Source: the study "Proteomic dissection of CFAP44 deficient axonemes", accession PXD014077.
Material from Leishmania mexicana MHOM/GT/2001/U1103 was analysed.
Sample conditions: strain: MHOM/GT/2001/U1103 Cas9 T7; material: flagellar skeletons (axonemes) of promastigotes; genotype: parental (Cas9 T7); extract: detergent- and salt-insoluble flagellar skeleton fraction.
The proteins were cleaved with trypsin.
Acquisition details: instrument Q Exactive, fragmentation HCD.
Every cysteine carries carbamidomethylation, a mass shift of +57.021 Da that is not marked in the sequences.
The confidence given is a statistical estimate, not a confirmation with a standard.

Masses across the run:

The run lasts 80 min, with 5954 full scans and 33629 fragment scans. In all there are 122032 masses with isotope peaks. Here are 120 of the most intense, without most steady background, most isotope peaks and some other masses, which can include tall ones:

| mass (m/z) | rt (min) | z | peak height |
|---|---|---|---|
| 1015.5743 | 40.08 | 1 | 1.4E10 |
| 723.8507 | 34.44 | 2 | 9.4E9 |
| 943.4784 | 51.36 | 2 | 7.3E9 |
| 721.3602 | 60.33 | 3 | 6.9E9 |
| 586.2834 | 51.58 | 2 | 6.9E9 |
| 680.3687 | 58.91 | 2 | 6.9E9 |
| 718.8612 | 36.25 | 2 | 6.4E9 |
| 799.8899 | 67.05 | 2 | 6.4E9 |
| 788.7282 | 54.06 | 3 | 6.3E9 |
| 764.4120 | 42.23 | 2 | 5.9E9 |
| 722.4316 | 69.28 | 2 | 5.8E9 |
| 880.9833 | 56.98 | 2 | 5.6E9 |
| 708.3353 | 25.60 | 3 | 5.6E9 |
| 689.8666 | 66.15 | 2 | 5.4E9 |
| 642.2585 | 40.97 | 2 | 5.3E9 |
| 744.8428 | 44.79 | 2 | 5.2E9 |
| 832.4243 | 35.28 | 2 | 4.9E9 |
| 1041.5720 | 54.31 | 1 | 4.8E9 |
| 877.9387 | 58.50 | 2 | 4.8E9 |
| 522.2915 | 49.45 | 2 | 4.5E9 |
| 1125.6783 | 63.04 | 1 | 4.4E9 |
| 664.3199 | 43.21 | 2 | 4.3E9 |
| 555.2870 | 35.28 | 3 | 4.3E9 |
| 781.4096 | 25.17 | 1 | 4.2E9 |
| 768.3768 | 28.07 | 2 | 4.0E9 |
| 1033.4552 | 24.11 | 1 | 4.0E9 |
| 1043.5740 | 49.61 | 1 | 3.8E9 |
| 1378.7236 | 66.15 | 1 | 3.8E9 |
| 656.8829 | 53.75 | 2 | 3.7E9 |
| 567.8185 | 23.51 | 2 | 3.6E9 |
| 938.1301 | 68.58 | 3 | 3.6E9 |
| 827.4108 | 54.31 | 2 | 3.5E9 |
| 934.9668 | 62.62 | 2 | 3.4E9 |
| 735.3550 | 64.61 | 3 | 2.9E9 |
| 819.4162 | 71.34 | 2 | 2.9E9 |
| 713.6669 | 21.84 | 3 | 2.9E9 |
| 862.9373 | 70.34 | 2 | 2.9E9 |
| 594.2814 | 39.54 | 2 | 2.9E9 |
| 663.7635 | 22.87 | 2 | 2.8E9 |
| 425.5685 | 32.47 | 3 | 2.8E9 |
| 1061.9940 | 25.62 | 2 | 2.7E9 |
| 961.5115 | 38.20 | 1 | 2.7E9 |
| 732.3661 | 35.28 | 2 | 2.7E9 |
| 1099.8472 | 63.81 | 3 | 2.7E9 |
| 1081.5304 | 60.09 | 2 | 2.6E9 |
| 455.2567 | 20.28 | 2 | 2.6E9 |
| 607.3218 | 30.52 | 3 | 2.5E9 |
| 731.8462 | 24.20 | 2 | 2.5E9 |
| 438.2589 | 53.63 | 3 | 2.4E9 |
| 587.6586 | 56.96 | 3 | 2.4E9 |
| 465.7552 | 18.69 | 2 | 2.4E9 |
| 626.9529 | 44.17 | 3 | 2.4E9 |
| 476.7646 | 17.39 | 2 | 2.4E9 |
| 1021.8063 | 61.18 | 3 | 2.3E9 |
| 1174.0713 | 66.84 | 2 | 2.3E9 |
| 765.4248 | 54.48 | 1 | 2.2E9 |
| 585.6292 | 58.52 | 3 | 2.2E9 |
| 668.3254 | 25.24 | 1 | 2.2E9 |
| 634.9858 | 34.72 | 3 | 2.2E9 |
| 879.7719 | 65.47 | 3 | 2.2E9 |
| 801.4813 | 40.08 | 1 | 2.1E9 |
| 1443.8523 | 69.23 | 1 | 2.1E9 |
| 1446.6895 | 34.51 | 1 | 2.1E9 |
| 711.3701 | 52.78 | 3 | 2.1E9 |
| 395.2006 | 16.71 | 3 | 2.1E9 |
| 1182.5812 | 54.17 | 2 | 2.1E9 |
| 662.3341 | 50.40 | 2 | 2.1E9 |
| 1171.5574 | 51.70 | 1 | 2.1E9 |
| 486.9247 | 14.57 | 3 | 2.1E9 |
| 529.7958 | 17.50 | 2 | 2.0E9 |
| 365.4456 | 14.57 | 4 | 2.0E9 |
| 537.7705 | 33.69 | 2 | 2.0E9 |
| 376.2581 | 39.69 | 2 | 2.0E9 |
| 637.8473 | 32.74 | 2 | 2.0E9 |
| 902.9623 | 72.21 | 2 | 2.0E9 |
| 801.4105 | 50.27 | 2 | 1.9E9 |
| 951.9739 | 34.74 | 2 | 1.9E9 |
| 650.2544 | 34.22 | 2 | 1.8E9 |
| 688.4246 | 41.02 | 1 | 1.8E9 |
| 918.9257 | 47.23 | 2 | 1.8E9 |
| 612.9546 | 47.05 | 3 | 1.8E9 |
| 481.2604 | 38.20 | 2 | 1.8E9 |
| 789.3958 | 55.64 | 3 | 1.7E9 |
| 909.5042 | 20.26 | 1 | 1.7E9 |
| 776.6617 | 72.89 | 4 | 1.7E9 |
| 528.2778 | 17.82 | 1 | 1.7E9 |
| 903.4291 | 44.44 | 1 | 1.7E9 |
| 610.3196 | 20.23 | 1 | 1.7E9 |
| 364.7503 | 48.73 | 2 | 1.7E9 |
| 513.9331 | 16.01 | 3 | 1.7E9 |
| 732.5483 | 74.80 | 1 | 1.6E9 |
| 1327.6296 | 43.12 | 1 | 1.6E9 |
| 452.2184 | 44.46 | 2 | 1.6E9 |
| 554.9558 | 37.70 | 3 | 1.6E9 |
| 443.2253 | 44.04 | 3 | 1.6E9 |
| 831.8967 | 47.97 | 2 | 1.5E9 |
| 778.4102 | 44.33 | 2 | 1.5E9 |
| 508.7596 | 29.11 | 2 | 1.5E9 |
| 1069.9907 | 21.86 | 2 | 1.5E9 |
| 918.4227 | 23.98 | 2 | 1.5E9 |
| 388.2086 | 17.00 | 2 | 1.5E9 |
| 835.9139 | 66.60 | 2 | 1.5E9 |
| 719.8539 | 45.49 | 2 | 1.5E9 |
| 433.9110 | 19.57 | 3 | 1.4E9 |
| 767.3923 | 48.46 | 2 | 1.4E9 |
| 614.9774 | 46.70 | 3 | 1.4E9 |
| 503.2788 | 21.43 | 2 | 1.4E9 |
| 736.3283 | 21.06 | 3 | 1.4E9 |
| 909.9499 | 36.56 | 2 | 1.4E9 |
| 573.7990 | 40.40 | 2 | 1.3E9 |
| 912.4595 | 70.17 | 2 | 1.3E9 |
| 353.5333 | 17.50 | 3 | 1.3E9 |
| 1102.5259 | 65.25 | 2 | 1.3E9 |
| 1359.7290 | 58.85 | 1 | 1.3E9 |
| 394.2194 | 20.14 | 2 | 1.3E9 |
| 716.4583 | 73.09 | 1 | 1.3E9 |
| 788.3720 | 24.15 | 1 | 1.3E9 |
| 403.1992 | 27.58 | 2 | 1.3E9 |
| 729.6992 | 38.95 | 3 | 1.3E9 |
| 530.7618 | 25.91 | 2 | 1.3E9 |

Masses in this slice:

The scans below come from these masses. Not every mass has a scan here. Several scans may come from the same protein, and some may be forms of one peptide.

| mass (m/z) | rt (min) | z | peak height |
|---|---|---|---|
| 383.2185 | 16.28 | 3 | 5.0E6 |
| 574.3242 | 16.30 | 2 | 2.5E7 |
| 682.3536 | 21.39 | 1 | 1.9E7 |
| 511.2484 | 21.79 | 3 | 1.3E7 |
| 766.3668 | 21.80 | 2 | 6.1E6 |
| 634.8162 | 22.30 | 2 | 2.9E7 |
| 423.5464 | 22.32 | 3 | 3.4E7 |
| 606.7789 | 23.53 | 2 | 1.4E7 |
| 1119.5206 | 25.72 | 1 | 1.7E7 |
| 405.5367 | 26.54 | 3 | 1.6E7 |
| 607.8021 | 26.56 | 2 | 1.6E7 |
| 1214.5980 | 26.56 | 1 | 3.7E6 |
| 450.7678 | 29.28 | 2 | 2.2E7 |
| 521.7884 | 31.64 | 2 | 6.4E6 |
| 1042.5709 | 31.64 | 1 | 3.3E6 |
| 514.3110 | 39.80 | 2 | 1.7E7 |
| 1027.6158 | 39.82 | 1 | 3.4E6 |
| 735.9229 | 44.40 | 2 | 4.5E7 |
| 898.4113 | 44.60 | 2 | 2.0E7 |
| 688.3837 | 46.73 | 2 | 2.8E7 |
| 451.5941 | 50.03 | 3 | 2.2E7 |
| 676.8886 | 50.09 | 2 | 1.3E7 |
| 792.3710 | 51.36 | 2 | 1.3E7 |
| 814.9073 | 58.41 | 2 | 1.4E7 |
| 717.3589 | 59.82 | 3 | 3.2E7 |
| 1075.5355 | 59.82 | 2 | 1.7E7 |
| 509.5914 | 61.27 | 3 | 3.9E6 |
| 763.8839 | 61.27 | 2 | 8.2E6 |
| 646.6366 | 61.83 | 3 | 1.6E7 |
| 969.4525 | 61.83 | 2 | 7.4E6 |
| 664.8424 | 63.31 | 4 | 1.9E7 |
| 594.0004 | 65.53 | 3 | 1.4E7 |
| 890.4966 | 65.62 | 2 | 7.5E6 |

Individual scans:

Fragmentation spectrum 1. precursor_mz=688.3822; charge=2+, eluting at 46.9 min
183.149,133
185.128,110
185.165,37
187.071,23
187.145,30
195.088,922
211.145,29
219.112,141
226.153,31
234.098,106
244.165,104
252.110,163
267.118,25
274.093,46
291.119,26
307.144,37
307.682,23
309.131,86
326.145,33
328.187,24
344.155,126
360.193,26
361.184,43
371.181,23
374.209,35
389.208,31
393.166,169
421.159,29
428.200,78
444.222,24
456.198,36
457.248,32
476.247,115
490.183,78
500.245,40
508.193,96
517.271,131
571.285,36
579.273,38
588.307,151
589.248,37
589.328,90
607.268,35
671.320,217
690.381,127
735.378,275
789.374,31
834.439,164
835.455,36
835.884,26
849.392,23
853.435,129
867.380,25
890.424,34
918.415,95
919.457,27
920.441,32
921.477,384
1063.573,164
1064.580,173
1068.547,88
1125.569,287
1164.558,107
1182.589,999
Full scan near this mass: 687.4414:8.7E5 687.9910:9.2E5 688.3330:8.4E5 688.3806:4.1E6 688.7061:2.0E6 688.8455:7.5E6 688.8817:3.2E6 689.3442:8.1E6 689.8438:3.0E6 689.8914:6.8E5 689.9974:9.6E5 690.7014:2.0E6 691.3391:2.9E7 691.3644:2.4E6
Best match: ALQPIYTLSGGQK
Assignment confidence: very likely, 90%
Fragment annotation: y10 isotope = 1064.580; y10 = 1063.573; y8 = 853.435; y7 = 690.381; y5 = 476.247; b2 = 185.128; y6 = 589.328; y4 = 389.208

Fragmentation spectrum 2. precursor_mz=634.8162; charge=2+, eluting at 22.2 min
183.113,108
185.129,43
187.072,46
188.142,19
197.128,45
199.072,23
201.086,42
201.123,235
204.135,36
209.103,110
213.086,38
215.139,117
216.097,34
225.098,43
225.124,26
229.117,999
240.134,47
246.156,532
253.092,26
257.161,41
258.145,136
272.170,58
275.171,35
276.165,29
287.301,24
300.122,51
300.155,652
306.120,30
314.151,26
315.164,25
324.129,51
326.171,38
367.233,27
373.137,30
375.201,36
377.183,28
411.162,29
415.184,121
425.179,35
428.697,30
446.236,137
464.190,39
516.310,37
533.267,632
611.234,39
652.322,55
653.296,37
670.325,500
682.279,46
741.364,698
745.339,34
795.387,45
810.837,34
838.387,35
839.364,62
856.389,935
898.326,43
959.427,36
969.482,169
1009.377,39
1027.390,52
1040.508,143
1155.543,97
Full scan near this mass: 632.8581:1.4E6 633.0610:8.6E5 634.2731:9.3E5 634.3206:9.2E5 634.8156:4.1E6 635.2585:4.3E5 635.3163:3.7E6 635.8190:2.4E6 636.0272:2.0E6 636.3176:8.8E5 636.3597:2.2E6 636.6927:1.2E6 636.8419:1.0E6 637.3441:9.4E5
Best match: LDAIDAHSAEAR
Assignment confidence: near certain, 99%
Fragment annotation: b2 = 229.117; y8 = 856.389; y7 = 741.364; b3 = 300.155; y5 = 533.267; y2 = 246.156; y6 = 670.325; a2 = 201.123; y9 = 969.482; y10 = 1040.508; y4 = 446.236; int(DAID) = 415.184; int(AH) = 209.103; y11 = 1155.543; y8-NH3 = 839.364; y6-H2O = 652.322; int(DAH) = 324.129; int(DA) = 187.072; int(AI) = 185.129; int(HS) = 225.098; int(AE) = 201.086; y6-NH3 = 653.296; y3 = 375.201; y8-H2O = 838.387; int(HSAE) = 425.179; y8++ = 428.697; int(DAHS) = 411.162

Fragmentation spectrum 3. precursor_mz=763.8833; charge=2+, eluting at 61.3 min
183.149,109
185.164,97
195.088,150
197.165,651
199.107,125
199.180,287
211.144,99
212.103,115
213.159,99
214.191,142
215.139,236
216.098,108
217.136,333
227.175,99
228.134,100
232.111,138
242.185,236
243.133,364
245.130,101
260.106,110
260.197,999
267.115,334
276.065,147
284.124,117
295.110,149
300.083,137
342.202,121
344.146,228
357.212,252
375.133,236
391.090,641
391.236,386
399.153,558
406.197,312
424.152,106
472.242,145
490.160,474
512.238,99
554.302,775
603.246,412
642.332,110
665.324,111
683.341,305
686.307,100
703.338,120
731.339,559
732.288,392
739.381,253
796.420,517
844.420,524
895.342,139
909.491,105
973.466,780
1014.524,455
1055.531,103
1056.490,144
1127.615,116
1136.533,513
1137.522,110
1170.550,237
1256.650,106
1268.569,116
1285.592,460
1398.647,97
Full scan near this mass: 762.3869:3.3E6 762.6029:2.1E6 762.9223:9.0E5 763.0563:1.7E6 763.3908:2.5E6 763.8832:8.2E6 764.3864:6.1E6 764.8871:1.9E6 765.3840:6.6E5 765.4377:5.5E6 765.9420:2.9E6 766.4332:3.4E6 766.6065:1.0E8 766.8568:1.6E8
Best match: KIDDCVLEYMLK
Assignment confidence: near certain, 99%
Fragment annotation: y2 = 260.197; b8 = 973.466; y4 = 554.302; int(DDC) = 391.090; b6 = 731.339; b7 = 844.420; y6 = 796.420; b9 = 1136.533; int(DDCV) = 490.160; y10 = 1285.592; y3 = 391.236; int(LE) = 243.133; int(YM-CO) = 267.115; int(ML-CO) = 217.136; int(LEY) = 406.197; y5 = 683.341; b3 = 357.212; y9 = 1170.550; b2 = 242.185; int(LE-CO) = 215.139; int(DCV) = 375.133; int(IDD) = 344.146; int(YM) = 295.110; int(DC) = 276.065; b4 = 472.242; a2 = 214.191; int(CV-CO) = 232.111; int(VLE) = 342.202; a6 = 703.338; y10-NH3 = 1268.569; y5-H2O = 665.324; int(CV) = 260.106; int(EYM) = 424.152; y8 = 1055.531; int(ML) = 245.130; int(VL) = 213.159; y11 = 1398.647; int(VL-CO) = 185.164

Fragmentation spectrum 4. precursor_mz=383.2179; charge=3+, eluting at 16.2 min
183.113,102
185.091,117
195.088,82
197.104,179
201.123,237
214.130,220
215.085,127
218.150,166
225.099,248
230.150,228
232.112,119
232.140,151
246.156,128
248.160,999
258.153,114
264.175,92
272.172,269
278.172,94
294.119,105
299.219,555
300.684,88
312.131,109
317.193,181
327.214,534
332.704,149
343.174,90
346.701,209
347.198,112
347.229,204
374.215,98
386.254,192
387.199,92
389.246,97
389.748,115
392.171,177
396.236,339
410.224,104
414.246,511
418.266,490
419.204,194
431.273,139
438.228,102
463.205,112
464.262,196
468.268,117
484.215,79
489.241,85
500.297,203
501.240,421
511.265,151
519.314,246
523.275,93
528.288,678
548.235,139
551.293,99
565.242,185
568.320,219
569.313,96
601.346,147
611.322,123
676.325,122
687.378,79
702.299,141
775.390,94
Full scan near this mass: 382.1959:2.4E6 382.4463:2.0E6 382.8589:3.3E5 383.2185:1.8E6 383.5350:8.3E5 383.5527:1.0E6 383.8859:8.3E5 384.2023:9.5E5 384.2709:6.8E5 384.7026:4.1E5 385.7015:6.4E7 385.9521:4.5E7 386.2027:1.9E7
Best match: RGISNTTAVTK
Assignment confidence: near certain, 99%
Fragment annotation: y2 = 248.160; b5 = 528.288; a3 = 299.219; b3 = 327.214; b4 = 414.246; y4 = 418.266; b4-H2O = 396.236; y5 = 519.314; y4-NH3++ = 201.123; y2-H2O = 230.150; b2 = 214.130; y3 = 347.229; a5 = 500.297; b2-NH3 = 197.104; b5-NH3 = 511.265; b6-H2O = 611.322

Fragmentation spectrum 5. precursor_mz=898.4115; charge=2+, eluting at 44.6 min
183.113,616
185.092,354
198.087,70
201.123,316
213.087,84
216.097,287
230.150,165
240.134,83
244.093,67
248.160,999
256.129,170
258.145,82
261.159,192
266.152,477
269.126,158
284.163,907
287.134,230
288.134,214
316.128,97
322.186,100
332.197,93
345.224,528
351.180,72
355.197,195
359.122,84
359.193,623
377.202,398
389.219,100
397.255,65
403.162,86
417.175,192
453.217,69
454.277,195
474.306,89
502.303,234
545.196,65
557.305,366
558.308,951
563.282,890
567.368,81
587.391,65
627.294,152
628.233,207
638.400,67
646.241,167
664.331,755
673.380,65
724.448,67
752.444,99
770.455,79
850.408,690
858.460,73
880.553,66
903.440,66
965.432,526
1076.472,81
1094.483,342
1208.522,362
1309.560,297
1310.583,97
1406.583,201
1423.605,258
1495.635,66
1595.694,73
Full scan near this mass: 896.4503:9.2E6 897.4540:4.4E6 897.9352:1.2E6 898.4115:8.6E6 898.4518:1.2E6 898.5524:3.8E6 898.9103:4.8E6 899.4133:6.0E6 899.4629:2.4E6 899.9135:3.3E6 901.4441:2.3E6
Best match: VTTANTNEDWTWETK
Assignment confidence: near certain, 99%
Fragment annotation: y2 = 248.160; b3-H2O = 284.163; y4 = 563.282; y5 = 664.331; y6 = 850.408; y3-H2O = 359.193; b2-H2O = 183.113; y7 = 965.432; y3 = 377.202; y9 = 1208.522; y8 = 1094.483; b2 = 201.123; y10 = 1309.560; int(NT) = 216.097; y11 = 1423.605; int(TAN) = 287.134; int(WT) = 288.134; y11-NH3 = 1406.583; b4-H2O = 355.197; int(TWE) = 417.175; y2-H2O = 230.150; int(TAN-H2O) = 269.126; int(WE) = 316.128; int(DWT) = 403.162; int(NED) = 359.122; y8-H2O = 1076.472; y13 = 1595.694; int(NT-H2O) = 198.087; int(NE) = 244.093; int(NEDW) = 545.196

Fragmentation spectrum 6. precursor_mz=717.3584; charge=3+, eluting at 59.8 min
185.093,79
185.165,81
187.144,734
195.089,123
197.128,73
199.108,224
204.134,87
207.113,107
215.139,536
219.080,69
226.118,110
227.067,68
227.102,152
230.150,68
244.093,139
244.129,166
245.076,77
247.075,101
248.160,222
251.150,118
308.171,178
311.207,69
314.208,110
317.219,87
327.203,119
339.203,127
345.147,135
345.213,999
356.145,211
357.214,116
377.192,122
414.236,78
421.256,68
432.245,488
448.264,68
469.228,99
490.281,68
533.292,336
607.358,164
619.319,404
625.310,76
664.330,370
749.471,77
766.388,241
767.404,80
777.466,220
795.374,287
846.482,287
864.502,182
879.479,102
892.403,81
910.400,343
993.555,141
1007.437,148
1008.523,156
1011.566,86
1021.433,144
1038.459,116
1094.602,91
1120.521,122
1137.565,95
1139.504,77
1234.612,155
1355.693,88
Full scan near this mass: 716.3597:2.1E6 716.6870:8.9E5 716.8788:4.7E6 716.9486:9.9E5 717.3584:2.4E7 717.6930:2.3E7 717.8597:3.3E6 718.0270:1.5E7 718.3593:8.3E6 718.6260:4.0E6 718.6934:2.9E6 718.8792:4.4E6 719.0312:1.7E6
Best match: AATILHGLSFTQDMMTSPTK
Assignment confidence: near certain, 99%
Fragment annotation: y3 = 345.213; int(TI-CO) = 187.144; int(TI) = 215.139; y4 = 432.245; y6 = 664.330; y8 = 910.400; y5 = 533.292; y7 = 795.374; b9-H2O = 846.482; int(PT) = 199.108; y2 = 248.160; b8 = 777.466; int(LHG) = 308.171; b3 = 244.129; b6 = 607.358; y9-NH3 = 1021.433; b10-H2O = 993.555; int(QD) = 244.093; b4-H2O = 339.203; int(HG) = 195.089; y3-H2O = 327.203; int(LH) = 251.150; y9 = 1038.459; b4 = 357.214; b3-H2O = 226.118; int(DM) = 247.075; b11-H2O = 1094.602; b13 = 1355.693; b10 = 1011.566; int(SP) = 185.093; y4-H2O = 414.236; a8 = 749.471; y10 = 1139.504; int(TI-H2O) = 197.128; int(DM-CO) = 219.080; int(ILHG) = 421.256; y2-H2O = 230.150

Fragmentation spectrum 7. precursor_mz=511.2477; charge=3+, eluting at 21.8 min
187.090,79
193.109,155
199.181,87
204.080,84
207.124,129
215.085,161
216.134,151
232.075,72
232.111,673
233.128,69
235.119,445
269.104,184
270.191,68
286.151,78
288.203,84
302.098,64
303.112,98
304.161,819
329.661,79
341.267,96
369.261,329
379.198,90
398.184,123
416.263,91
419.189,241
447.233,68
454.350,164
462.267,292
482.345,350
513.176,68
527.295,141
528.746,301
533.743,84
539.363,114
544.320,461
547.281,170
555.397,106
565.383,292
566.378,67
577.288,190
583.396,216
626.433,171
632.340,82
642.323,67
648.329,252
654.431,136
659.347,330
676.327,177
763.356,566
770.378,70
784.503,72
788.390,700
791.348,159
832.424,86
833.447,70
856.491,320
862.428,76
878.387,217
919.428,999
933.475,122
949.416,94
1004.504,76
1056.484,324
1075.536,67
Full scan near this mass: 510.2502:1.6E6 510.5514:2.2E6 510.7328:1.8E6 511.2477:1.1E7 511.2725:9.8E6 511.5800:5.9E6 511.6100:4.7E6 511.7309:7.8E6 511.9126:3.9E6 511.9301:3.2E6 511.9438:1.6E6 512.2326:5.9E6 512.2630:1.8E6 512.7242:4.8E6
Best match: SKYPHMEDQQLR
Assignment confidence: near certain, 99%
Fragment annotation: y7 = 919.428; y6 = 788.390; y4 = 544.320; y5 = 659.347; y8 = 1056.484; y8++ = 528.746; b2 = 216.134; y4-NH3 = 527.295; int(YPH) = 398.184; y3 = 416.263; b3 = 379.198; y2 = 288.203; y6-H2O = 770.378; y2-H2O = 270.191; int(HMED) = 513.176; y5-NH3 = 642.323
Another precursor seems to contribute: CVDADLSSR/2 at m/z 511.73, with y4 = 462.267; y6 = 648.329; y7 = 763.356; y8 = 862.428

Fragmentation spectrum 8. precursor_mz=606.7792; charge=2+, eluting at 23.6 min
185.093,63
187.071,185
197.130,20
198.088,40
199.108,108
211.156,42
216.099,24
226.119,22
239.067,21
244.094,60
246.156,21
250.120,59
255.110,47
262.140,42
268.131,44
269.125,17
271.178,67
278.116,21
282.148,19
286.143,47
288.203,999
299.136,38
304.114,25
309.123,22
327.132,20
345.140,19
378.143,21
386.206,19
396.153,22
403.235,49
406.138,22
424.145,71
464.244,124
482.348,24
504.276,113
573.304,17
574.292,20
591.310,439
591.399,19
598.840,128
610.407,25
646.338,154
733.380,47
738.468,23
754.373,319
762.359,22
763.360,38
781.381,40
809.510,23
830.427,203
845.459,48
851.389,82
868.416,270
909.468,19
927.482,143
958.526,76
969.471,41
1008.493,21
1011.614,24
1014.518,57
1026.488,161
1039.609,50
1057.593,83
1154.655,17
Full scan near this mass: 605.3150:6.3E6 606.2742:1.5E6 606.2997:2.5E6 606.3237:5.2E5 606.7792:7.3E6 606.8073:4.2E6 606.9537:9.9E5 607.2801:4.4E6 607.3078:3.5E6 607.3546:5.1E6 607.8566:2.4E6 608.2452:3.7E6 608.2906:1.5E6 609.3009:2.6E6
Best match: GEGTNYSTDIR
Assignment confidence: near certain, 99%
Fragment annotation: y2 = 288.203; y5 = 591.310; y6 = 754.373; y7 = 868.416; b2 = 187.071; y9 = 1026.488; y4 = 504.276; y7-NH3 = 851.389; y2-NH3 = 271.178; b3 = 244.094; int(NY-CO) = 250.120; y8 = 969.471; int(STD) = 304.114; a3 = 216.099; int(NY) = 278.116; b4-H2O = 327.132; b4 = 345.140; y3-NH3 = 386.206; y5-H2O = 573.304
Another precursor seems to contribute: TPSPPSPSTVDK/2 at m/z 606.81, with b2 = 199.108; y2 = 262.140; y6 = 646.338; y8 = 830.427; y9 = 927.482; y10 = 1014.518

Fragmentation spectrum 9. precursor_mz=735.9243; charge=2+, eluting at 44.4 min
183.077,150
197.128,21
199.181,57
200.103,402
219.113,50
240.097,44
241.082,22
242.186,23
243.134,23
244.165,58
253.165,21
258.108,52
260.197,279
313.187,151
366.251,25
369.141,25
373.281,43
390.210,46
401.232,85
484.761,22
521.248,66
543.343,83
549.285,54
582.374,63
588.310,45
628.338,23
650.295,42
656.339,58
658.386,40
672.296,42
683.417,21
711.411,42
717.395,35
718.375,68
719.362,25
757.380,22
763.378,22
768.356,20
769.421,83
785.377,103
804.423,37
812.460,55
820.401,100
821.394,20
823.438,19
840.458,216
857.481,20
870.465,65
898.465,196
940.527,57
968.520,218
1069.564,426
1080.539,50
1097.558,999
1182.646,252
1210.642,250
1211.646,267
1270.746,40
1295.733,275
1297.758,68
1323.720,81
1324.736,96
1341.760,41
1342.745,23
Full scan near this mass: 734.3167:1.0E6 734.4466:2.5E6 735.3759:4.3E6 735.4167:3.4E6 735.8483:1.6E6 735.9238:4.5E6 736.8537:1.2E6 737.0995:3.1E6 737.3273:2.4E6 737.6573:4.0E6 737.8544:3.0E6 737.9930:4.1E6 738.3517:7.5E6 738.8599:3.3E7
Best match: AQLLREEQELLK at M+1
Assignment confidence: near certain, 99%
Fragment annotation: b9 = 1097.558; a9 = 1069.564; b2 = 200.103; y2 = 260.197; a11 = 1295.733; b10 isotope = 1211.646; a10 = 1182.646; b10 = 1210.642; b8 = 968.520; b7 = 840.458; b3 = 313.187; b2-NH3 = 183.077; b11 = 1323.720; b5 = 582.374; a8 = 940.527; a7 = 812.460; b9++ = 549.285; int(EQ) = 258.108; b9-NH3 = 1080.539; int(EQ-H2O) = 240.097; y3 = 373.281; b6 = 711.411; y10 = 1270.746; int(EL) = 243.134; y2-H2O = 242.186; b8++ = 484.761; a6 = 683.417; b7-NH3 = 823.438

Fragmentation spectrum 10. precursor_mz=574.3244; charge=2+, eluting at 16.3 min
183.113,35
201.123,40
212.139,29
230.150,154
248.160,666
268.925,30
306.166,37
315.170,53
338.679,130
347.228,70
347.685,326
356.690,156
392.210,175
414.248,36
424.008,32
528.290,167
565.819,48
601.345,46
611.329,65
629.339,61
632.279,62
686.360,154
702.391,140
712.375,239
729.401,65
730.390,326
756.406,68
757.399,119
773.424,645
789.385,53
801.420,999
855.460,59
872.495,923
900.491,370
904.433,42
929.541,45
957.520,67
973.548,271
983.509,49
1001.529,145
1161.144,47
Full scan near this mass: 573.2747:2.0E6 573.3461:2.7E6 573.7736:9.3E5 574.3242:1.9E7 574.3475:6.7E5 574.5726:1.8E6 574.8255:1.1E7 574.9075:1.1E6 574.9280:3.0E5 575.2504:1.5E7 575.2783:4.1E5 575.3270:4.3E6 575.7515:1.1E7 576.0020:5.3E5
Same neutral mass as scan 4, in a different charge state and at about the same time. Recurring here: scan 4's b4, b5, y2 and y3.
Best match: RGISNTTAVTK
Assignment confidence: near certain, 99%
Fragment annotation: b8 = 801.420; a9 = 872.495; y2 = 248.160; a8 = 773.424; b9 = 900.491; b7 = 730.390; y10-H2O = 973.548; b7-H2O = 712.375; b8-H2O++ = 392.210; b5 = 528.290; b7-H2O++ = 356.690; y2-H2O = 230.150; b10 = 1001.529; a7 = 702.391; y3 = 347.228; b6-H2O = 611.329; b6 = 629.339; b6++ = 315.170; b10-H2O = 983.509; precursor-NH3++ = 565.819; a6 = 601.345; int(IS) = 201.123; b6-H2O++ = 306.166; b4 = 414.248; int(IS-H2O) = 183.113

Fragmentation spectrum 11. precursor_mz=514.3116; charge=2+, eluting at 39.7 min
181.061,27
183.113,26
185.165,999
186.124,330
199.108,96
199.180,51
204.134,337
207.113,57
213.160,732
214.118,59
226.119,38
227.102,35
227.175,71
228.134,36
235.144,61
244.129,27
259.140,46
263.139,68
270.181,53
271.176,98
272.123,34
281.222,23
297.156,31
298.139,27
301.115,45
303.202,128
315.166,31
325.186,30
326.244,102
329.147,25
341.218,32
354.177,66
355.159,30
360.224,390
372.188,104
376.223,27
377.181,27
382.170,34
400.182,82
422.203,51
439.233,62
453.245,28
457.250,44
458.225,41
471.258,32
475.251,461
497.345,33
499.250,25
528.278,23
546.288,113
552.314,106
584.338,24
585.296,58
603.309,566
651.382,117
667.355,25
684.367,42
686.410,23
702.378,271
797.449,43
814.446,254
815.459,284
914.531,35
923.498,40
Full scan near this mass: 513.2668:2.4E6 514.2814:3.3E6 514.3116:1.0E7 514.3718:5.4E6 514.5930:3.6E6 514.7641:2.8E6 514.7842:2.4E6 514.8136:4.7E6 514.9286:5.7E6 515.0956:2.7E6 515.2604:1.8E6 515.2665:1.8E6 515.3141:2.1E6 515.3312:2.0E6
Best match: IVLVGAN[Deamidated]GVGK
Assignment confidence: near certain, 99%
Fragment annotation: a2 = 185.165; b2 = 213.160; y7 = 603.309; y5 = 475.251; y4 = 360.224; y2 = 204.134; y2-H2O = 186.124; y9 = 815.459; y8 = 702.378; y3 = 303.202; y6 = 546.288; b3 = 326.244; int(GVG) = 214.118; int(LVG) = 270.181; int(GAN[Deamidated]G) = 301.115; y5-NH3 = 458.225; int(VGA) = 228.134; y10 = 914.531; int(N[Deamidated]GV) = 272.123; int(LVGA) = 341.218; int(N[Deamidated]GVG) = 329.147

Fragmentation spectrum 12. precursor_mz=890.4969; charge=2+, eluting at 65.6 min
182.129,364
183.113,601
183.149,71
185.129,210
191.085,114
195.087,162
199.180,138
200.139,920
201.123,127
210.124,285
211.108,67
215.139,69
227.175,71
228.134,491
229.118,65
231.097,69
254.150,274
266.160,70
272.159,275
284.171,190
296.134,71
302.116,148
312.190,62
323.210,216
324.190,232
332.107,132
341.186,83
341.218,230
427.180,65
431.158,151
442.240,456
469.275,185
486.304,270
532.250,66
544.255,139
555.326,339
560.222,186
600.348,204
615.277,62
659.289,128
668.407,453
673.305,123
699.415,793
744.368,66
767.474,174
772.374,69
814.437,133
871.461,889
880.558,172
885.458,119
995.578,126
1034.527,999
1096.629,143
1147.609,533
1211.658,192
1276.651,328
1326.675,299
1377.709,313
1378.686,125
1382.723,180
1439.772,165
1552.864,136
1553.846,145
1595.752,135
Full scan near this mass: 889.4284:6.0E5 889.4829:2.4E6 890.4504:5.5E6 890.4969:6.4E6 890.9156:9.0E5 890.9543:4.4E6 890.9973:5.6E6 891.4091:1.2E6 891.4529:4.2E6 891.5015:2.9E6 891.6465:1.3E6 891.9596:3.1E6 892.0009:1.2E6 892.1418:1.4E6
Best match: QVLLDDTDLVLLTGHK
Assignment confidence: near certain, 99%
Fragment annotation: a2 = 200.139; b2 = 228.134; y4 = 442.240; y6 = 668.407; y5 = 555.326; y12 = 1326.675; b2-H2O = 210.124; b3-NH3 = 324.190; b3 = 341.218; b3-H2O = 323.210; y11 = 1211.658; y2 = 284.171; y7 = 767.474; y8 = 880.558; b13 = 1439.772; y10 = 1096.629; y14 = 1552.864; int(DDT) = 332.107; y9 = 995.578; int(TGH) = 296.134; y2-H2O = 266.160; b2-NH3 = 211.108
Another precursor seems to contribute: AISMTELYGDVNPLTR/2 at m/z 890.45, with b2 = 185.129; b3 = 272.159; y4 = 486.304; y5 = 600.348; y6 = 699.415; y7 = 814.437; y8 = 871.461; y9 = 1034.527; y10 = 1147.609; y11 = 1276.651

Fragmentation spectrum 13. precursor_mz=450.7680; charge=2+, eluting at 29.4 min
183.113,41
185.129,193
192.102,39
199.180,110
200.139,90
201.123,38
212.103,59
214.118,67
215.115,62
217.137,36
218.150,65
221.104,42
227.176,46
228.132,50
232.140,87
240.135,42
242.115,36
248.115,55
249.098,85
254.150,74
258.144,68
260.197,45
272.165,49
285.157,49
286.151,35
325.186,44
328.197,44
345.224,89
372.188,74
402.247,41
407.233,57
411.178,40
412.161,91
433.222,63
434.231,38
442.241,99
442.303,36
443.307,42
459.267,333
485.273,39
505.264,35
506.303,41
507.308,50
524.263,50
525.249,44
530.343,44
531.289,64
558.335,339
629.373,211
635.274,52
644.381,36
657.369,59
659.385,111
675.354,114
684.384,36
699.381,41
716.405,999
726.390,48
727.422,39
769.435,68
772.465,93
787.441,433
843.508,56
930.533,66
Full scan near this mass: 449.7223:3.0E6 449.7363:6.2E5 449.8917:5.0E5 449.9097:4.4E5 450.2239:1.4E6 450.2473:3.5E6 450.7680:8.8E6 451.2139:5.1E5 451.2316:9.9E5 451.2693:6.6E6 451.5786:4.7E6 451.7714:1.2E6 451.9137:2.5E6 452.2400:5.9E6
Best match: LASAVNIGR
Assignment confidence: near certain, 99%
Fragment annotation: y7 = 716.405; y8 = 787.441; y5 = 558.335; y4 = 459.267; y6 = 629.373; b2 = 185.129; y4-NH3 = 442.241; int(NI-CO) = 200.139; y3 = 345.224; y2 = 232.140; int(SAVN) = 372.188; b3-H2O = 254.150; y8-H2O = 769.435; int(SAV) = 258.144; int(VN) = 214.118; y2-NH3 = 215.115; int(NI) = 228.132; int(AVN) = 285.157; y3-NH3 = 328.197; b4-H2O = 325.186; int(SAV-H2O) = 240.135; y7-NH3 = 699.381
Another precursor seems to contribute: GTYTSAIEQVRK/3 at m/z 451.58, with y4 = 530.343; y5 = 659.385; y6 = 772.465; y7 = 843.508; y8 = 930.533

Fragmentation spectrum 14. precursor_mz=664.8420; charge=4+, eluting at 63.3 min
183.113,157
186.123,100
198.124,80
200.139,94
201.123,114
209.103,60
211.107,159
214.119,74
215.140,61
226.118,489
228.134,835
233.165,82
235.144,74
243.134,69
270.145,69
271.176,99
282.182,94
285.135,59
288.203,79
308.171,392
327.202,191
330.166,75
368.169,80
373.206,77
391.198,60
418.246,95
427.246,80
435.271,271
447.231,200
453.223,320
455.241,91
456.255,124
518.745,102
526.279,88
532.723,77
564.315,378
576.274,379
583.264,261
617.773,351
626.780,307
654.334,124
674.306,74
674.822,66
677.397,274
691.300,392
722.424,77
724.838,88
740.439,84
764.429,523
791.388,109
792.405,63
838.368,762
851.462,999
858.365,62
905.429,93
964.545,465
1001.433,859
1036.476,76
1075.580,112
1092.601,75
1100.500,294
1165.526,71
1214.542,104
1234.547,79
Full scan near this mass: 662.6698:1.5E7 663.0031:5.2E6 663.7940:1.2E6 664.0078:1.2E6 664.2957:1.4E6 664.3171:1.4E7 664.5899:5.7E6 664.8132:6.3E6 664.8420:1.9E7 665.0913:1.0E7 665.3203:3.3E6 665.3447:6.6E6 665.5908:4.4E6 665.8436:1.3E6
Best match: VAHFAQHNMESLTPQLSSLEFLR at M+1
Assignment confidence: near certain, 99%
Fragment annotation: y7 = 851.462; y6 = 764.429; int(PQ) = 226.118; y8 = 964.545; b3 = 308.171; y4 = 564.315; b11-H2O++ = 617.773; b8++ = 453.223; b11++ = 626.780; y5 = 677.397; y3 = 435.271; b10++ = 583.264; int(SL-H2O) = 183.113; b6 = 654.334; int(SL) = 201.123; y9-NH3 = 1075.580; b7 = 791.388; b9++ = 518.745; y2-NH3 = 271.176; y3-NH3 = 418.246; b8 = 905.429; b4 = 455.241; b5 = 526.279; b13-H2O++ = 724.838; a4 = 427.246; int(PQ-CO) = 198.124; y2 = 288.203; b11-H2O = 1234.547; b9 = 1036.476; y9 = 1092.601; int(ESL) = 330.166; b10 = 1165.526; int(LE) = 243.134; int(LT) = 215.140; int(AH) = 209.103; int(HF) = 285.135

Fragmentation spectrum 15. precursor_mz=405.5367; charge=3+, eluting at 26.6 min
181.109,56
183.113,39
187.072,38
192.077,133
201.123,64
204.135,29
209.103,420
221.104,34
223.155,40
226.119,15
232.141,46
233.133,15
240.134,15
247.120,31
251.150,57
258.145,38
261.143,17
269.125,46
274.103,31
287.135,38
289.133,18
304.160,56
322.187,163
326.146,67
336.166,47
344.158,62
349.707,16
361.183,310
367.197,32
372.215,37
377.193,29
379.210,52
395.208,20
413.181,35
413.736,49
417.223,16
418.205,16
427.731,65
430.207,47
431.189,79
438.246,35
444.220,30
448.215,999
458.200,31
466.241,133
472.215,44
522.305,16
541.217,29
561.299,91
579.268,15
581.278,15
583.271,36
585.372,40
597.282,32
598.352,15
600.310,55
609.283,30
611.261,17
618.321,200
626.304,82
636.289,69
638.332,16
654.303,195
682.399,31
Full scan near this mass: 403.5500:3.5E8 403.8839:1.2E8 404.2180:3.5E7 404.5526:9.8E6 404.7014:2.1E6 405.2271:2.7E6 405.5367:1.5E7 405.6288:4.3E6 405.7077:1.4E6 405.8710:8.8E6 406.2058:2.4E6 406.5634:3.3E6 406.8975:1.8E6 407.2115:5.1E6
Best match: AHLGSMGLSGER
Assignment confidence: near certain, 99%
Fragment annotation: y4 = 448.215; b2 = 209.103; y3 = 361.183; y6 = 618.321; b7 = 654.303; b3 = 322.187; b5 = 466.241; y5 = 561.299; a7 = 626.304; y4-NH3 = 431.189; b7-H2O = 636.289; int(LS) = 201.123; y3-NH3 = 344.158; int(HL) = 251.150; a2 = 181.109; y2 = 304.160; y6-H2O = 600.310; b4 = 379.210; y4-H2O = 430.207; int(HL-CO) = 223.155; int(LS-H2O) = 183.113; int(LGS) = 258.145; int(GE) = 187.072; y2-NH3 = 287.135; a5 = 438.246; b6 = 597.282; int(SGE) = 274.103; int(LGS-H2O) = 240.134; b6-H2O = 579.268

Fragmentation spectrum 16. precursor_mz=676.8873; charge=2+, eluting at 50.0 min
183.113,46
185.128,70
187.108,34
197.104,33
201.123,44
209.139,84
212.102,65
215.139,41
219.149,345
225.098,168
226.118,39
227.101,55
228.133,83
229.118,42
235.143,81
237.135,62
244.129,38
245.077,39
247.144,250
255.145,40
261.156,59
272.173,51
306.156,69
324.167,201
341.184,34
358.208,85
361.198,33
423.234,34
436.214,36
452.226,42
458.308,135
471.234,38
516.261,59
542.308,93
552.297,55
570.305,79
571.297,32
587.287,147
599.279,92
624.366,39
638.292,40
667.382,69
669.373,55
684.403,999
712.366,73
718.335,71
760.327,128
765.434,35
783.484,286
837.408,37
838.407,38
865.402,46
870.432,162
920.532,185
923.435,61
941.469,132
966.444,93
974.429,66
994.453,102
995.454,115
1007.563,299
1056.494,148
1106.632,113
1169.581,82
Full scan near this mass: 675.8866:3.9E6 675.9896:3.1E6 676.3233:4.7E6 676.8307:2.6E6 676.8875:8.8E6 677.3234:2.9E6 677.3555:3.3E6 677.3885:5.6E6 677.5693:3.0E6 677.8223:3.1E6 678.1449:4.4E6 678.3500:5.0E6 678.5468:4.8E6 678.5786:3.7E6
Best match: VFVSHVPELGLR
Assignment confidence: near certain, 99%
Fragment annotation: y6 = 684.403; a2 = 219.149; y9 = 1007.563; b2 = 247.144; int(VSH) = 324.167; y8 = 920.532; int(SH) = 225.098; y4 = 458.308; y10 = 1106.632; a5 = 542.308; int(HV-CO) = 209.139; b5 = 570.305; y6-NH3 = 667.382; int(VSH-H2O) = 306.156; int(HV) = 237.135; b5-H2O = 552.297; int(PE) = 227.101; b6 = 669.373; int(FVSH) = 471.234; int(VSHV) = 423.234; int(VS) = 187.108; int(SH-CO) = 197.104

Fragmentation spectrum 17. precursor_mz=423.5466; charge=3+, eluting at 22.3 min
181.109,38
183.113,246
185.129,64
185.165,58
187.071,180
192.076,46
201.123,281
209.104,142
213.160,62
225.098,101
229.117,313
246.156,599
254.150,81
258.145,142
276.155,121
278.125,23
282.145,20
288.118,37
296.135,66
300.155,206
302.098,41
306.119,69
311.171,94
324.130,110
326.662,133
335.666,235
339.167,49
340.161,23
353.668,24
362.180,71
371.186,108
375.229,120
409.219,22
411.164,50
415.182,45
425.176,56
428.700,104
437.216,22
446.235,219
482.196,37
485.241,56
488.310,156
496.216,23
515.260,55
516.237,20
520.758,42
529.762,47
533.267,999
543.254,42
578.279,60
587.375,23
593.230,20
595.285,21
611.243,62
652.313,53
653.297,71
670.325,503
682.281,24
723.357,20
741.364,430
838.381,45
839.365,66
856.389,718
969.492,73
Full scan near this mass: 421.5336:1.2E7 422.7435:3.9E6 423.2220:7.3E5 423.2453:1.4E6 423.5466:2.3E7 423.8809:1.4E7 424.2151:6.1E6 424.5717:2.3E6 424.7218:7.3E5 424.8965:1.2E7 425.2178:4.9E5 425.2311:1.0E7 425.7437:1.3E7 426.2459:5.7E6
The same neutral mass as scan 2, in a different charge state and at about the same time. Shared peaks include that scan's b3, y2, y4, y5, y6, y7, y8 and y8++.
Best match: LDAIDAHSAEAR
Assignment confidence: near certain, 99%
Fragment annotation: y5 = 533.267; y8 = 856.389; y2 = 246.156; y6 = 670.325; y7 = 741.364; b2 = 229.117; a2 = 201.123; y6++ = 335.666; y4 = 446.235; b3 = 300.155; int(DA) = 187.071; int(AH) = 209.104; y6-H2O++ = 326.662; int(DAH) = 324.130; y7++ = 371.186; y8++ = 428.700; int(HS) = 225.098; y6-NH3 = 653.297; y7-H2O++ = 362.180; int(AHS) = 296.135; y8-NH3 = 839.365; int(AI) = 185.129; int(HSAE) = 425.176; y9++ = 485.241; y5-H2O = 515.260; y6-H2O = 652.313; int(DAHS) = 411.164; y8-H2O = 838.381; int(DAID) = 415.182; y10++ = 520.758; int(AH-CO) = 181.109; int(SAE) = 288.118; int(AHS-H2O) = 278.125; int(IDAH) = 437.216; y7-H2O = 723.357; y5-NH3 = 516.237; b3-H2O = 282.145

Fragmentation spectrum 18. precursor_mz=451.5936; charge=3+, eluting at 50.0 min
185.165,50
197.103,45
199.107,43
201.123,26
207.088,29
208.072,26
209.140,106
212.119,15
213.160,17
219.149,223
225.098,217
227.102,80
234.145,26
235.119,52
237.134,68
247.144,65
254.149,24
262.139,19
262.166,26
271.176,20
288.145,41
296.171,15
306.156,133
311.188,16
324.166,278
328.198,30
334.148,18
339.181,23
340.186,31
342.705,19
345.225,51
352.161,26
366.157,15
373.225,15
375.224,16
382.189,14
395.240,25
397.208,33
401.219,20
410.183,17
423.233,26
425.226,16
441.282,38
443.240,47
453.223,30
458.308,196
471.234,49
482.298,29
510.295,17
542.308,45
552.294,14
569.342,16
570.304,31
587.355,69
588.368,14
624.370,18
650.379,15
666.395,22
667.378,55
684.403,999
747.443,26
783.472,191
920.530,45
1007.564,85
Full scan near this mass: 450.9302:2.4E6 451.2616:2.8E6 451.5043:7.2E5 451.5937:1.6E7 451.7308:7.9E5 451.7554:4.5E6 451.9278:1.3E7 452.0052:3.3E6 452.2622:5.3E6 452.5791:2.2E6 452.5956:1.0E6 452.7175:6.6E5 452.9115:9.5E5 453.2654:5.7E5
The same neutral mass as scan 16, in a different charge state and at about the same time. Shared peaks include that scan's b2, b5, y4, y6, y8 and y9.
Best match: VFVSHVPELGLR
Assignment confidence: near certain, 99%
Fragment annotation: y6 = 684.403; int(VSH) = 324.166; a2 = 219.149; int(SH) = 225.098; y4 = 458.308; y7 = 783.472; int(VSH-H2O) = 306.156; int(HV-CO) = 209.140; y9 = 1007.564; int(PE) = 227.102; y5 = 587.355; int(HV) = 237.134; b2 = 247.144; y6-NH3 = 667.378; y3 = 345.225; int(FVSH) = 471.234; int(SH-CO) = 197.103; a5 = 542.308; y8 = 920.530; int(PE-CO) = 199.107; y4-NH3 = 441.282; int(PELG) = 397.208; int(PEL) = 340.186; b5 = 570.304; int(SH-H2O) = 207.088; int(VSHV) = 423.233; y6-H2O = 666.395; y2-NH3 = 271.176; y6++ = 342.705; int(PELGL) = 510.295; y5-H2O = 569.342; b5-H2O = 552.294

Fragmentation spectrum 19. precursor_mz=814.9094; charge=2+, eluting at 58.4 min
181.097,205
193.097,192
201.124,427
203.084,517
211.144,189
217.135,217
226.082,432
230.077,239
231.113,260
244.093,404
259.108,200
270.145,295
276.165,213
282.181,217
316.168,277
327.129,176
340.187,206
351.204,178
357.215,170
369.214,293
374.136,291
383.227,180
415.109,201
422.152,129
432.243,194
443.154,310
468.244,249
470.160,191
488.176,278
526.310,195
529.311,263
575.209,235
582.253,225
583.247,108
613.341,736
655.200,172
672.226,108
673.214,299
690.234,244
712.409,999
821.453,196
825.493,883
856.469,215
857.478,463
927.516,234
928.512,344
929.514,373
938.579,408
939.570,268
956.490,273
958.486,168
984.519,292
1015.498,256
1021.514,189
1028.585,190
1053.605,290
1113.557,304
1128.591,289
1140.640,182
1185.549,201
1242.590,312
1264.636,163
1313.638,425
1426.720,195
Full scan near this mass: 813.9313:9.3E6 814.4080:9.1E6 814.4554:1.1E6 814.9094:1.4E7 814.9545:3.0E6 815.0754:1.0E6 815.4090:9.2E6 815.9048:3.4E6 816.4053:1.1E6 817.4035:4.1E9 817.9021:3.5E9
Best match: AMLAEEYEEFLRK
Assignment confidence: very likely, 90%
Fragment annotation: b2 = 203.084; y10 = 1313.638; y9 = 1242.590; y8 = 1113.557; y7 = 984.519; b3 = 316.168; y6 = 821.453; y11 = 1426.720

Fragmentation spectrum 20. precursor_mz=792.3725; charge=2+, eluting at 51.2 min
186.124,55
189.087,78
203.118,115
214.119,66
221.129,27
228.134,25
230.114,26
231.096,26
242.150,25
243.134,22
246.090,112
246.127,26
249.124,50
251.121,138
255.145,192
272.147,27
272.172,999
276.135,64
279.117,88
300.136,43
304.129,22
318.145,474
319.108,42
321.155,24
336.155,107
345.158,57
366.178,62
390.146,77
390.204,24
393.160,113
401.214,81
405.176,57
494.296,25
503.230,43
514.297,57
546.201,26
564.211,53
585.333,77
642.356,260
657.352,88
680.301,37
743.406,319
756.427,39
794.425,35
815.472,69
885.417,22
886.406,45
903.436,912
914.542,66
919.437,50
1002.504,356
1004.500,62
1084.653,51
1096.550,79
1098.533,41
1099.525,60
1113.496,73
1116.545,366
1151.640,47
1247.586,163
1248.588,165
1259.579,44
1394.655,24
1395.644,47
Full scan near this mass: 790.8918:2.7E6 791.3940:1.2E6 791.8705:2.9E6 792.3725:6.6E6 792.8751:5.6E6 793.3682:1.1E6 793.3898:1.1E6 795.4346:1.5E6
Best match: STFMNVCTGALEPR at M+1
Assignment confidence: near certain, 99%
Fragment annotation: y2 = 272.172; y8 = 903.436; b3-H2O = 318.145; y10 = 1116.545; y9 = 1002.504; y7 = 743.406; y6 = 642.356; y2-NH3 = 255.145; y11 isotope = 1248.588; y11 = 1247.586; int(FM-CO) = 251.121; int(FMN) = 393.160; int(MN) = 246.090; b3 = 336.155; int(FM) = 279.117; y3 = 401.214; b2 = 189.087; y5 = 585.333; int(CTGA) = 390.146; int(NV) = 214.119; y10-NH3 = 1099.525; y4 = 514.297; int(MNV) = 345.158; int(NV-CO) = 186.124; b5-NH3 = 564.211; int(TF) = 249.124; y8-NH3 = 886.406; int(CTG) = 319.108; y10-H2O = 1098.533; b6 = 680.301; int(TF-CO) = 221.129; int(TGA) = 230.114; int(GAL) = 242.150; y12 = 1394.655; int(LE) = 243.134; y8-H2O = 885.417

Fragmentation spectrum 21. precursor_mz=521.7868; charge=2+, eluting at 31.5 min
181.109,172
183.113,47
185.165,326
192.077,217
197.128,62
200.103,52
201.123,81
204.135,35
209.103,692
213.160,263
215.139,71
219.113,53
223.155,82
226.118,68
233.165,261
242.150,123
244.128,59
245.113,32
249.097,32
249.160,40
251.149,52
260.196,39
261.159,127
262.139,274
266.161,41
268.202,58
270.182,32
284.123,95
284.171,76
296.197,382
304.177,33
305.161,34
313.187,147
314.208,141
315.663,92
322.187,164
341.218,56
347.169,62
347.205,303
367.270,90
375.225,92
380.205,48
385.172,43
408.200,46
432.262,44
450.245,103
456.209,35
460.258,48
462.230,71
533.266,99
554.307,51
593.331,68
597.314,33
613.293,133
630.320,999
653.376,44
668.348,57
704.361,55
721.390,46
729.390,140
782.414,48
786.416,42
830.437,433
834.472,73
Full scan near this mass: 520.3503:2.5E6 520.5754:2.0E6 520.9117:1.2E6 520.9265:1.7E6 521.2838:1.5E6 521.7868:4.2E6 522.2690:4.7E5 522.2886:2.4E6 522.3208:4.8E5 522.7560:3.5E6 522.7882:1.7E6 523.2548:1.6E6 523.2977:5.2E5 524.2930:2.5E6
Best match: AHIQAFIDK
Assignment confidence: near certain, 99%
Fragment annotation: b2 = 209.103; y2 = 262.139; a2 = 181.109; b3 = 322.187; int(IQA) = 313.187; b4 = 450.245; y3 = 375.225; y7 = 834.472; y5 = 593.331; int(QAF) = 347.169; y2-H2O = 244.128; b6 = 668.348; y6-NH3 = 704.361; int(IQAF) = 460.258; y6 = 721.390; b3-H2O = 304.177; y2-NH3 = 245.113

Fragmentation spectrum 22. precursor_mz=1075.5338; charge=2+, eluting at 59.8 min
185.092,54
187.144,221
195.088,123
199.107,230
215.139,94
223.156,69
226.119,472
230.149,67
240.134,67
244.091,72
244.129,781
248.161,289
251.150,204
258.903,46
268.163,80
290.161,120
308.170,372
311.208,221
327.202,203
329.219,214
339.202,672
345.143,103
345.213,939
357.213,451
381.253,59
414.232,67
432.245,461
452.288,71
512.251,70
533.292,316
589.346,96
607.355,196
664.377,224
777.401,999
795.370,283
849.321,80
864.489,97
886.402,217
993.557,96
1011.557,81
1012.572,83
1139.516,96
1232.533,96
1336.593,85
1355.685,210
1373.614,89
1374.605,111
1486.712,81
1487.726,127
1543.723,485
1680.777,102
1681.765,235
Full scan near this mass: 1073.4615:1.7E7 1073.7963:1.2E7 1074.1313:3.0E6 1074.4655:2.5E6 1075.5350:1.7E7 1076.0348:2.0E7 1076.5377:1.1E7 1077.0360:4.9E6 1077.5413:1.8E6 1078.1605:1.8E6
The same neutral mass as scan 6, at another charge and at about the same time. The peaks in common include scan 6's b10, b13, y2, y3, y4, y5, y7 and y10.
Best match: AATILHGLSFTQDMMTSPTK
Assignment confidence: near certain, 99%
Fragment annotation: y3 = 345.213; b3 = 244.129; b4-H2O = 339.202; y14 = 1543.723; b3-H2O = 226.119; y4 = 432.245; b4 = 357.213; int(LHG) = 308.170; y5 = 533.292; y2 = 248.161; y7 = 795.370; int(PT) = 199.107; b7 = 664.377; int(TI-CO) = 187.144; a4 = 329.219; b13 = 1355.685; int(LH) = 251.150; y3-H2O = 327.202; b6 = 607.355; b14 isotope = 1487.726; int(HG) = 195.088; int(TQD) = 345.143; y15 = 1680.777; b9 = 864.489; b10-H2O = 993.557; y10 = 1139.516; b6-H2O = 589.346; int(TI) = 215.139; y12 = 1373.614; b10 = 1011.557; b14 = 1486.712; int(QD) = 244.091; b5-H2O = 452.288; int(LH-CO) = 223.156; y2-H2O = 230.149; y4-H2O = 414.232; int(SP) = 185.092

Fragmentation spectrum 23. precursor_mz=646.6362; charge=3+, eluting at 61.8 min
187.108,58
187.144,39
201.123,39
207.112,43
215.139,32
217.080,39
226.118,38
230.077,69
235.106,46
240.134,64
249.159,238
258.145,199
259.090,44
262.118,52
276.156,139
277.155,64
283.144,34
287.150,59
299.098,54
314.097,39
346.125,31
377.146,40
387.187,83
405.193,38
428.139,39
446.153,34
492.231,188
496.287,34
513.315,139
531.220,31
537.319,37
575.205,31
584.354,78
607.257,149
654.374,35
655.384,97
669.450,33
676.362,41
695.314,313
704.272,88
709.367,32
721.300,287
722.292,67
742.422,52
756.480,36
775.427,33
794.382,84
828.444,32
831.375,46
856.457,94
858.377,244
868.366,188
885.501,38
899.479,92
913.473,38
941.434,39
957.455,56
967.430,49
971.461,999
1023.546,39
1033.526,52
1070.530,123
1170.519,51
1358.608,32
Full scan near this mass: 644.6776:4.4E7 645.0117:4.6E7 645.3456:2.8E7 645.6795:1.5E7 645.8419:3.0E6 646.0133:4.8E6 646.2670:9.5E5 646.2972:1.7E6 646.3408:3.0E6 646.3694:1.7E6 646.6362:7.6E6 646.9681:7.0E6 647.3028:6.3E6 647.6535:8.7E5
Best match: LYFREFDVFNDSEEK
Assignment confidence: near certain, 99%
Fragment annotation: b7 = 971.461; y6 = 721.300; a2 = 249.159; y2-H2O = 258.145; y4 = 492.231; y7 = 868.366; y5 = 607.257; y2 = 276.156; b8 = 1070.530; y6-NH3 = 704.272; y3-H2O = 387.187; int(ND) = 230.077; b2 = 277.155; int(FN) = 262.118; y8 = 967.430; y13++ = 831.375; int(EE) = 259.090; int(FND) = 377.146; int(SE) = 217.080; int(NDSE) = 446.153; b5 = 709.367; int(SEE) = 346.125

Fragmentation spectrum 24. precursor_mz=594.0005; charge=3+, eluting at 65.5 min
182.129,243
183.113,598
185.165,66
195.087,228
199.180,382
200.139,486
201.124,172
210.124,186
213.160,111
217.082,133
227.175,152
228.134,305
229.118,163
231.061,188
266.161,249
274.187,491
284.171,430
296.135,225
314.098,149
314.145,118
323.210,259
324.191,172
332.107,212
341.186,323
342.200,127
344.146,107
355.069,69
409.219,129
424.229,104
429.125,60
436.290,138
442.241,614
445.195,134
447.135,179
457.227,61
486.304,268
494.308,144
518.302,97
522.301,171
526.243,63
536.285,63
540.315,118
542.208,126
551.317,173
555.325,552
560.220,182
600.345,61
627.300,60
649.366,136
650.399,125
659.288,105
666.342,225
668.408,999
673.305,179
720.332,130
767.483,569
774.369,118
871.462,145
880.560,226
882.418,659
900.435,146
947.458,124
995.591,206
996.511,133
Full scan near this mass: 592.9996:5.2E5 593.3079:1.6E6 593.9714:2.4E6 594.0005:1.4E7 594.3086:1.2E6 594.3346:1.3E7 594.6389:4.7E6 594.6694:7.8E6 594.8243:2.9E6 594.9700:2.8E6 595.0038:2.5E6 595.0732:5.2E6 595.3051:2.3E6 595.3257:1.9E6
The same neutral mass as scan 12, in a different charge state and at about the same time. The peaks in common include that scan's b2, y2, y4, y5, y6, y7, y8 and y9.
Best match: QVLLDDTDLVLLTGHK
Assignment confidence: near certain, 99%
Fragment annotation: y6 = 668.408; b8-H2O = 882.418; y4 = 442.241; y7 = 767.483; y5 = 555.325; a2 = 200.139; y2 = 284.171; int(LL-CO) = 199.180; b2 = 228.134; b3-H2O = 323.210; y2-H2O = 266.161; int(GH) = 195.087; y8 = 880.560; b6-H2O = 666.342; int(TGH) = 296.135; int(DDT) = 332.107; y9 = 995.591; int(DD) = 231.061; b2-H2O = 210.124; int(DDTD) = 447.135; b5-H2O = 551.317; int(LD-CO) = 201.124; b3-NH3 = 324.191; int(LD) = 229.118; int(LL) = 227.175; int(DDT-H2O) = 314.098; b8 = 900.435; b4-H2O = 436.290; int(LDDT) = 445.195; int(DT) = 217.082; int(LTGH) = 409.219; int(LLD) = 342.200; y6-H2O = 650.399; int(VL) = 213.160; int(LDD) = 344.146; y4-H2O = 424.229; int(VL-CO) = 185.165; int(LLDD) = 457.227

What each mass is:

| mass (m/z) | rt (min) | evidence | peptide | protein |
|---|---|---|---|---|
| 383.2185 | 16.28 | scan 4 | RGISNTTAVTK | ABC transporter protein (E9AJQ1) |
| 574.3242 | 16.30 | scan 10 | RGISNTTAVTK | ABC transporter protein (E9AJQ1) |
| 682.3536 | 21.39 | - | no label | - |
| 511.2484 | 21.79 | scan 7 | SKYPHMEDQQLR | ABC transporter protein (E9AJQ1) |
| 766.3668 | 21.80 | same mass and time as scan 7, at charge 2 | SKYPHMEDQQLR | ABC transporter protein (E9AJQ1) |
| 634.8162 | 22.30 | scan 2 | LDAIDAHSAEAR | ABC transporter protein (E9AJQ1) |
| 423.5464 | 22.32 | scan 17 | LDAIDAHSAEAR | ABC transporter protein (E9AJQ1) |
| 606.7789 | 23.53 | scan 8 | GEGTNYSTDIR | ABC transporter protein (E9AJQ1) |
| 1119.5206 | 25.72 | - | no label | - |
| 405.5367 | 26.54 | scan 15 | AHLGSMGLSGER | ABC transporter protein (E9AJQ1) |
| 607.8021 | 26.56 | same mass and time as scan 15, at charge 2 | AHLGSMGLSGER | ABC transporter protein (E9AJQ1) |
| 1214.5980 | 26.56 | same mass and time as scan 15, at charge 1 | AHLGSMGLSGER | ABC transporter protein (E9AJQ1) |
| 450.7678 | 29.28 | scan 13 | LASAVNIGR | ABC transporter protein (E9AJQ1) |
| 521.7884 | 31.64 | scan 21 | AHIQAFIDK | ABC transporter protein (E9AJQ1) |
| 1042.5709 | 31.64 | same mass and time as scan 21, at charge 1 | AHIQAFIDK | ABC transporter protein (E9AJQ1) |
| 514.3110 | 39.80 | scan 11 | IVLVGAN[Deamidated]GVGK | ABC transporter protein (E9AJQ1) |
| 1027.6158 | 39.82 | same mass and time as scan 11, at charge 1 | IVLVGAN[Deamidated]GVGK | ABC transporter protein (E9AJQ1) |
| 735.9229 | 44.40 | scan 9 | AQLLREEQELLK at M+1 | ABC transporter protein (E9AJQ1) |
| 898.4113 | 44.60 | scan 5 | VTTANTNEDWTWETK | ABC transporter protein (E9AJQ1) |
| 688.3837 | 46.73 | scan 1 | ALQPIYTLSGGQK | ABC transporter protein (E9AJQ1) |
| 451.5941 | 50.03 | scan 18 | VFVSHVPELGLR | ABC transporter protein (E9AJQ1) |
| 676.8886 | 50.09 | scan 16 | VFVSHVPELGLR | ABC transporter protein (E9AJQ1) |
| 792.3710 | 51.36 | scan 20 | STFMNVCTGALEPR at M+1 | ABC transporter protein (E9AJQ1) |
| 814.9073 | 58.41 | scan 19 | AMLAEEYEEFLRK | ABC transporter protein (E9AJQ1) |
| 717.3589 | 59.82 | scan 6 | AATILHGLSFTQDMMTSPTK | ABC transporter protein (E9AJQ1) |
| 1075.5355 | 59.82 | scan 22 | AATILHGLSFTQDMMTSPTK | ABC transporter protein (E9AJQ1) |
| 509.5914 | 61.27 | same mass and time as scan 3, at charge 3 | KIDDCVLEYMLK | ABC transporter protein (E9AJQ1) |
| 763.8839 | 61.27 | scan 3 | KIDDCVLEYMLK | ABC transporter protein (E9AJQ1) |
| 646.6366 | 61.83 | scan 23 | LYFREFDVFNDSEEK | ABC transporter protein (E9AJQ1) |
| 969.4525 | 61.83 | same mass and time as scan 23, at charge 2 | LYFREFDVFNDSEEK | ABC transporter protein (E9AJQ1) |
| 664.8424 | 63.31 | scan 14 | VAHFAQHNMESLTPQLSSLEFLR at M+1 | ABC transporter protein (E9AJQ1) |
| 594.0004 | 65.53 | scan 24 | QVLLDDTDLVLLTGHK | ABC transporter protein (E9AJQ1) |
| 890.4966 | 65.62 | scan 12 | QVLLDDTDLVLLTGHK | ABC transporter protein (E9AJQ1) |

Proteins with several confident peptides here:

- Scans 1, 2, 3, 4, 5, 6, 7, 8, 9, 10, 11, 12, 13, 14, 15, 16, 17, 18, 19, 20, 21, 22, 23 and 24: 19 peptides of ABC transporter protein (LMXM_03_0160, E9AJQ1). These scans cover residues 20-43, 66-80, 108-116, 134-148, 166-189, 194-204, 215-230, 288-299, 316-347, 456-464, 541-565 and 577-636 of its 724 residues.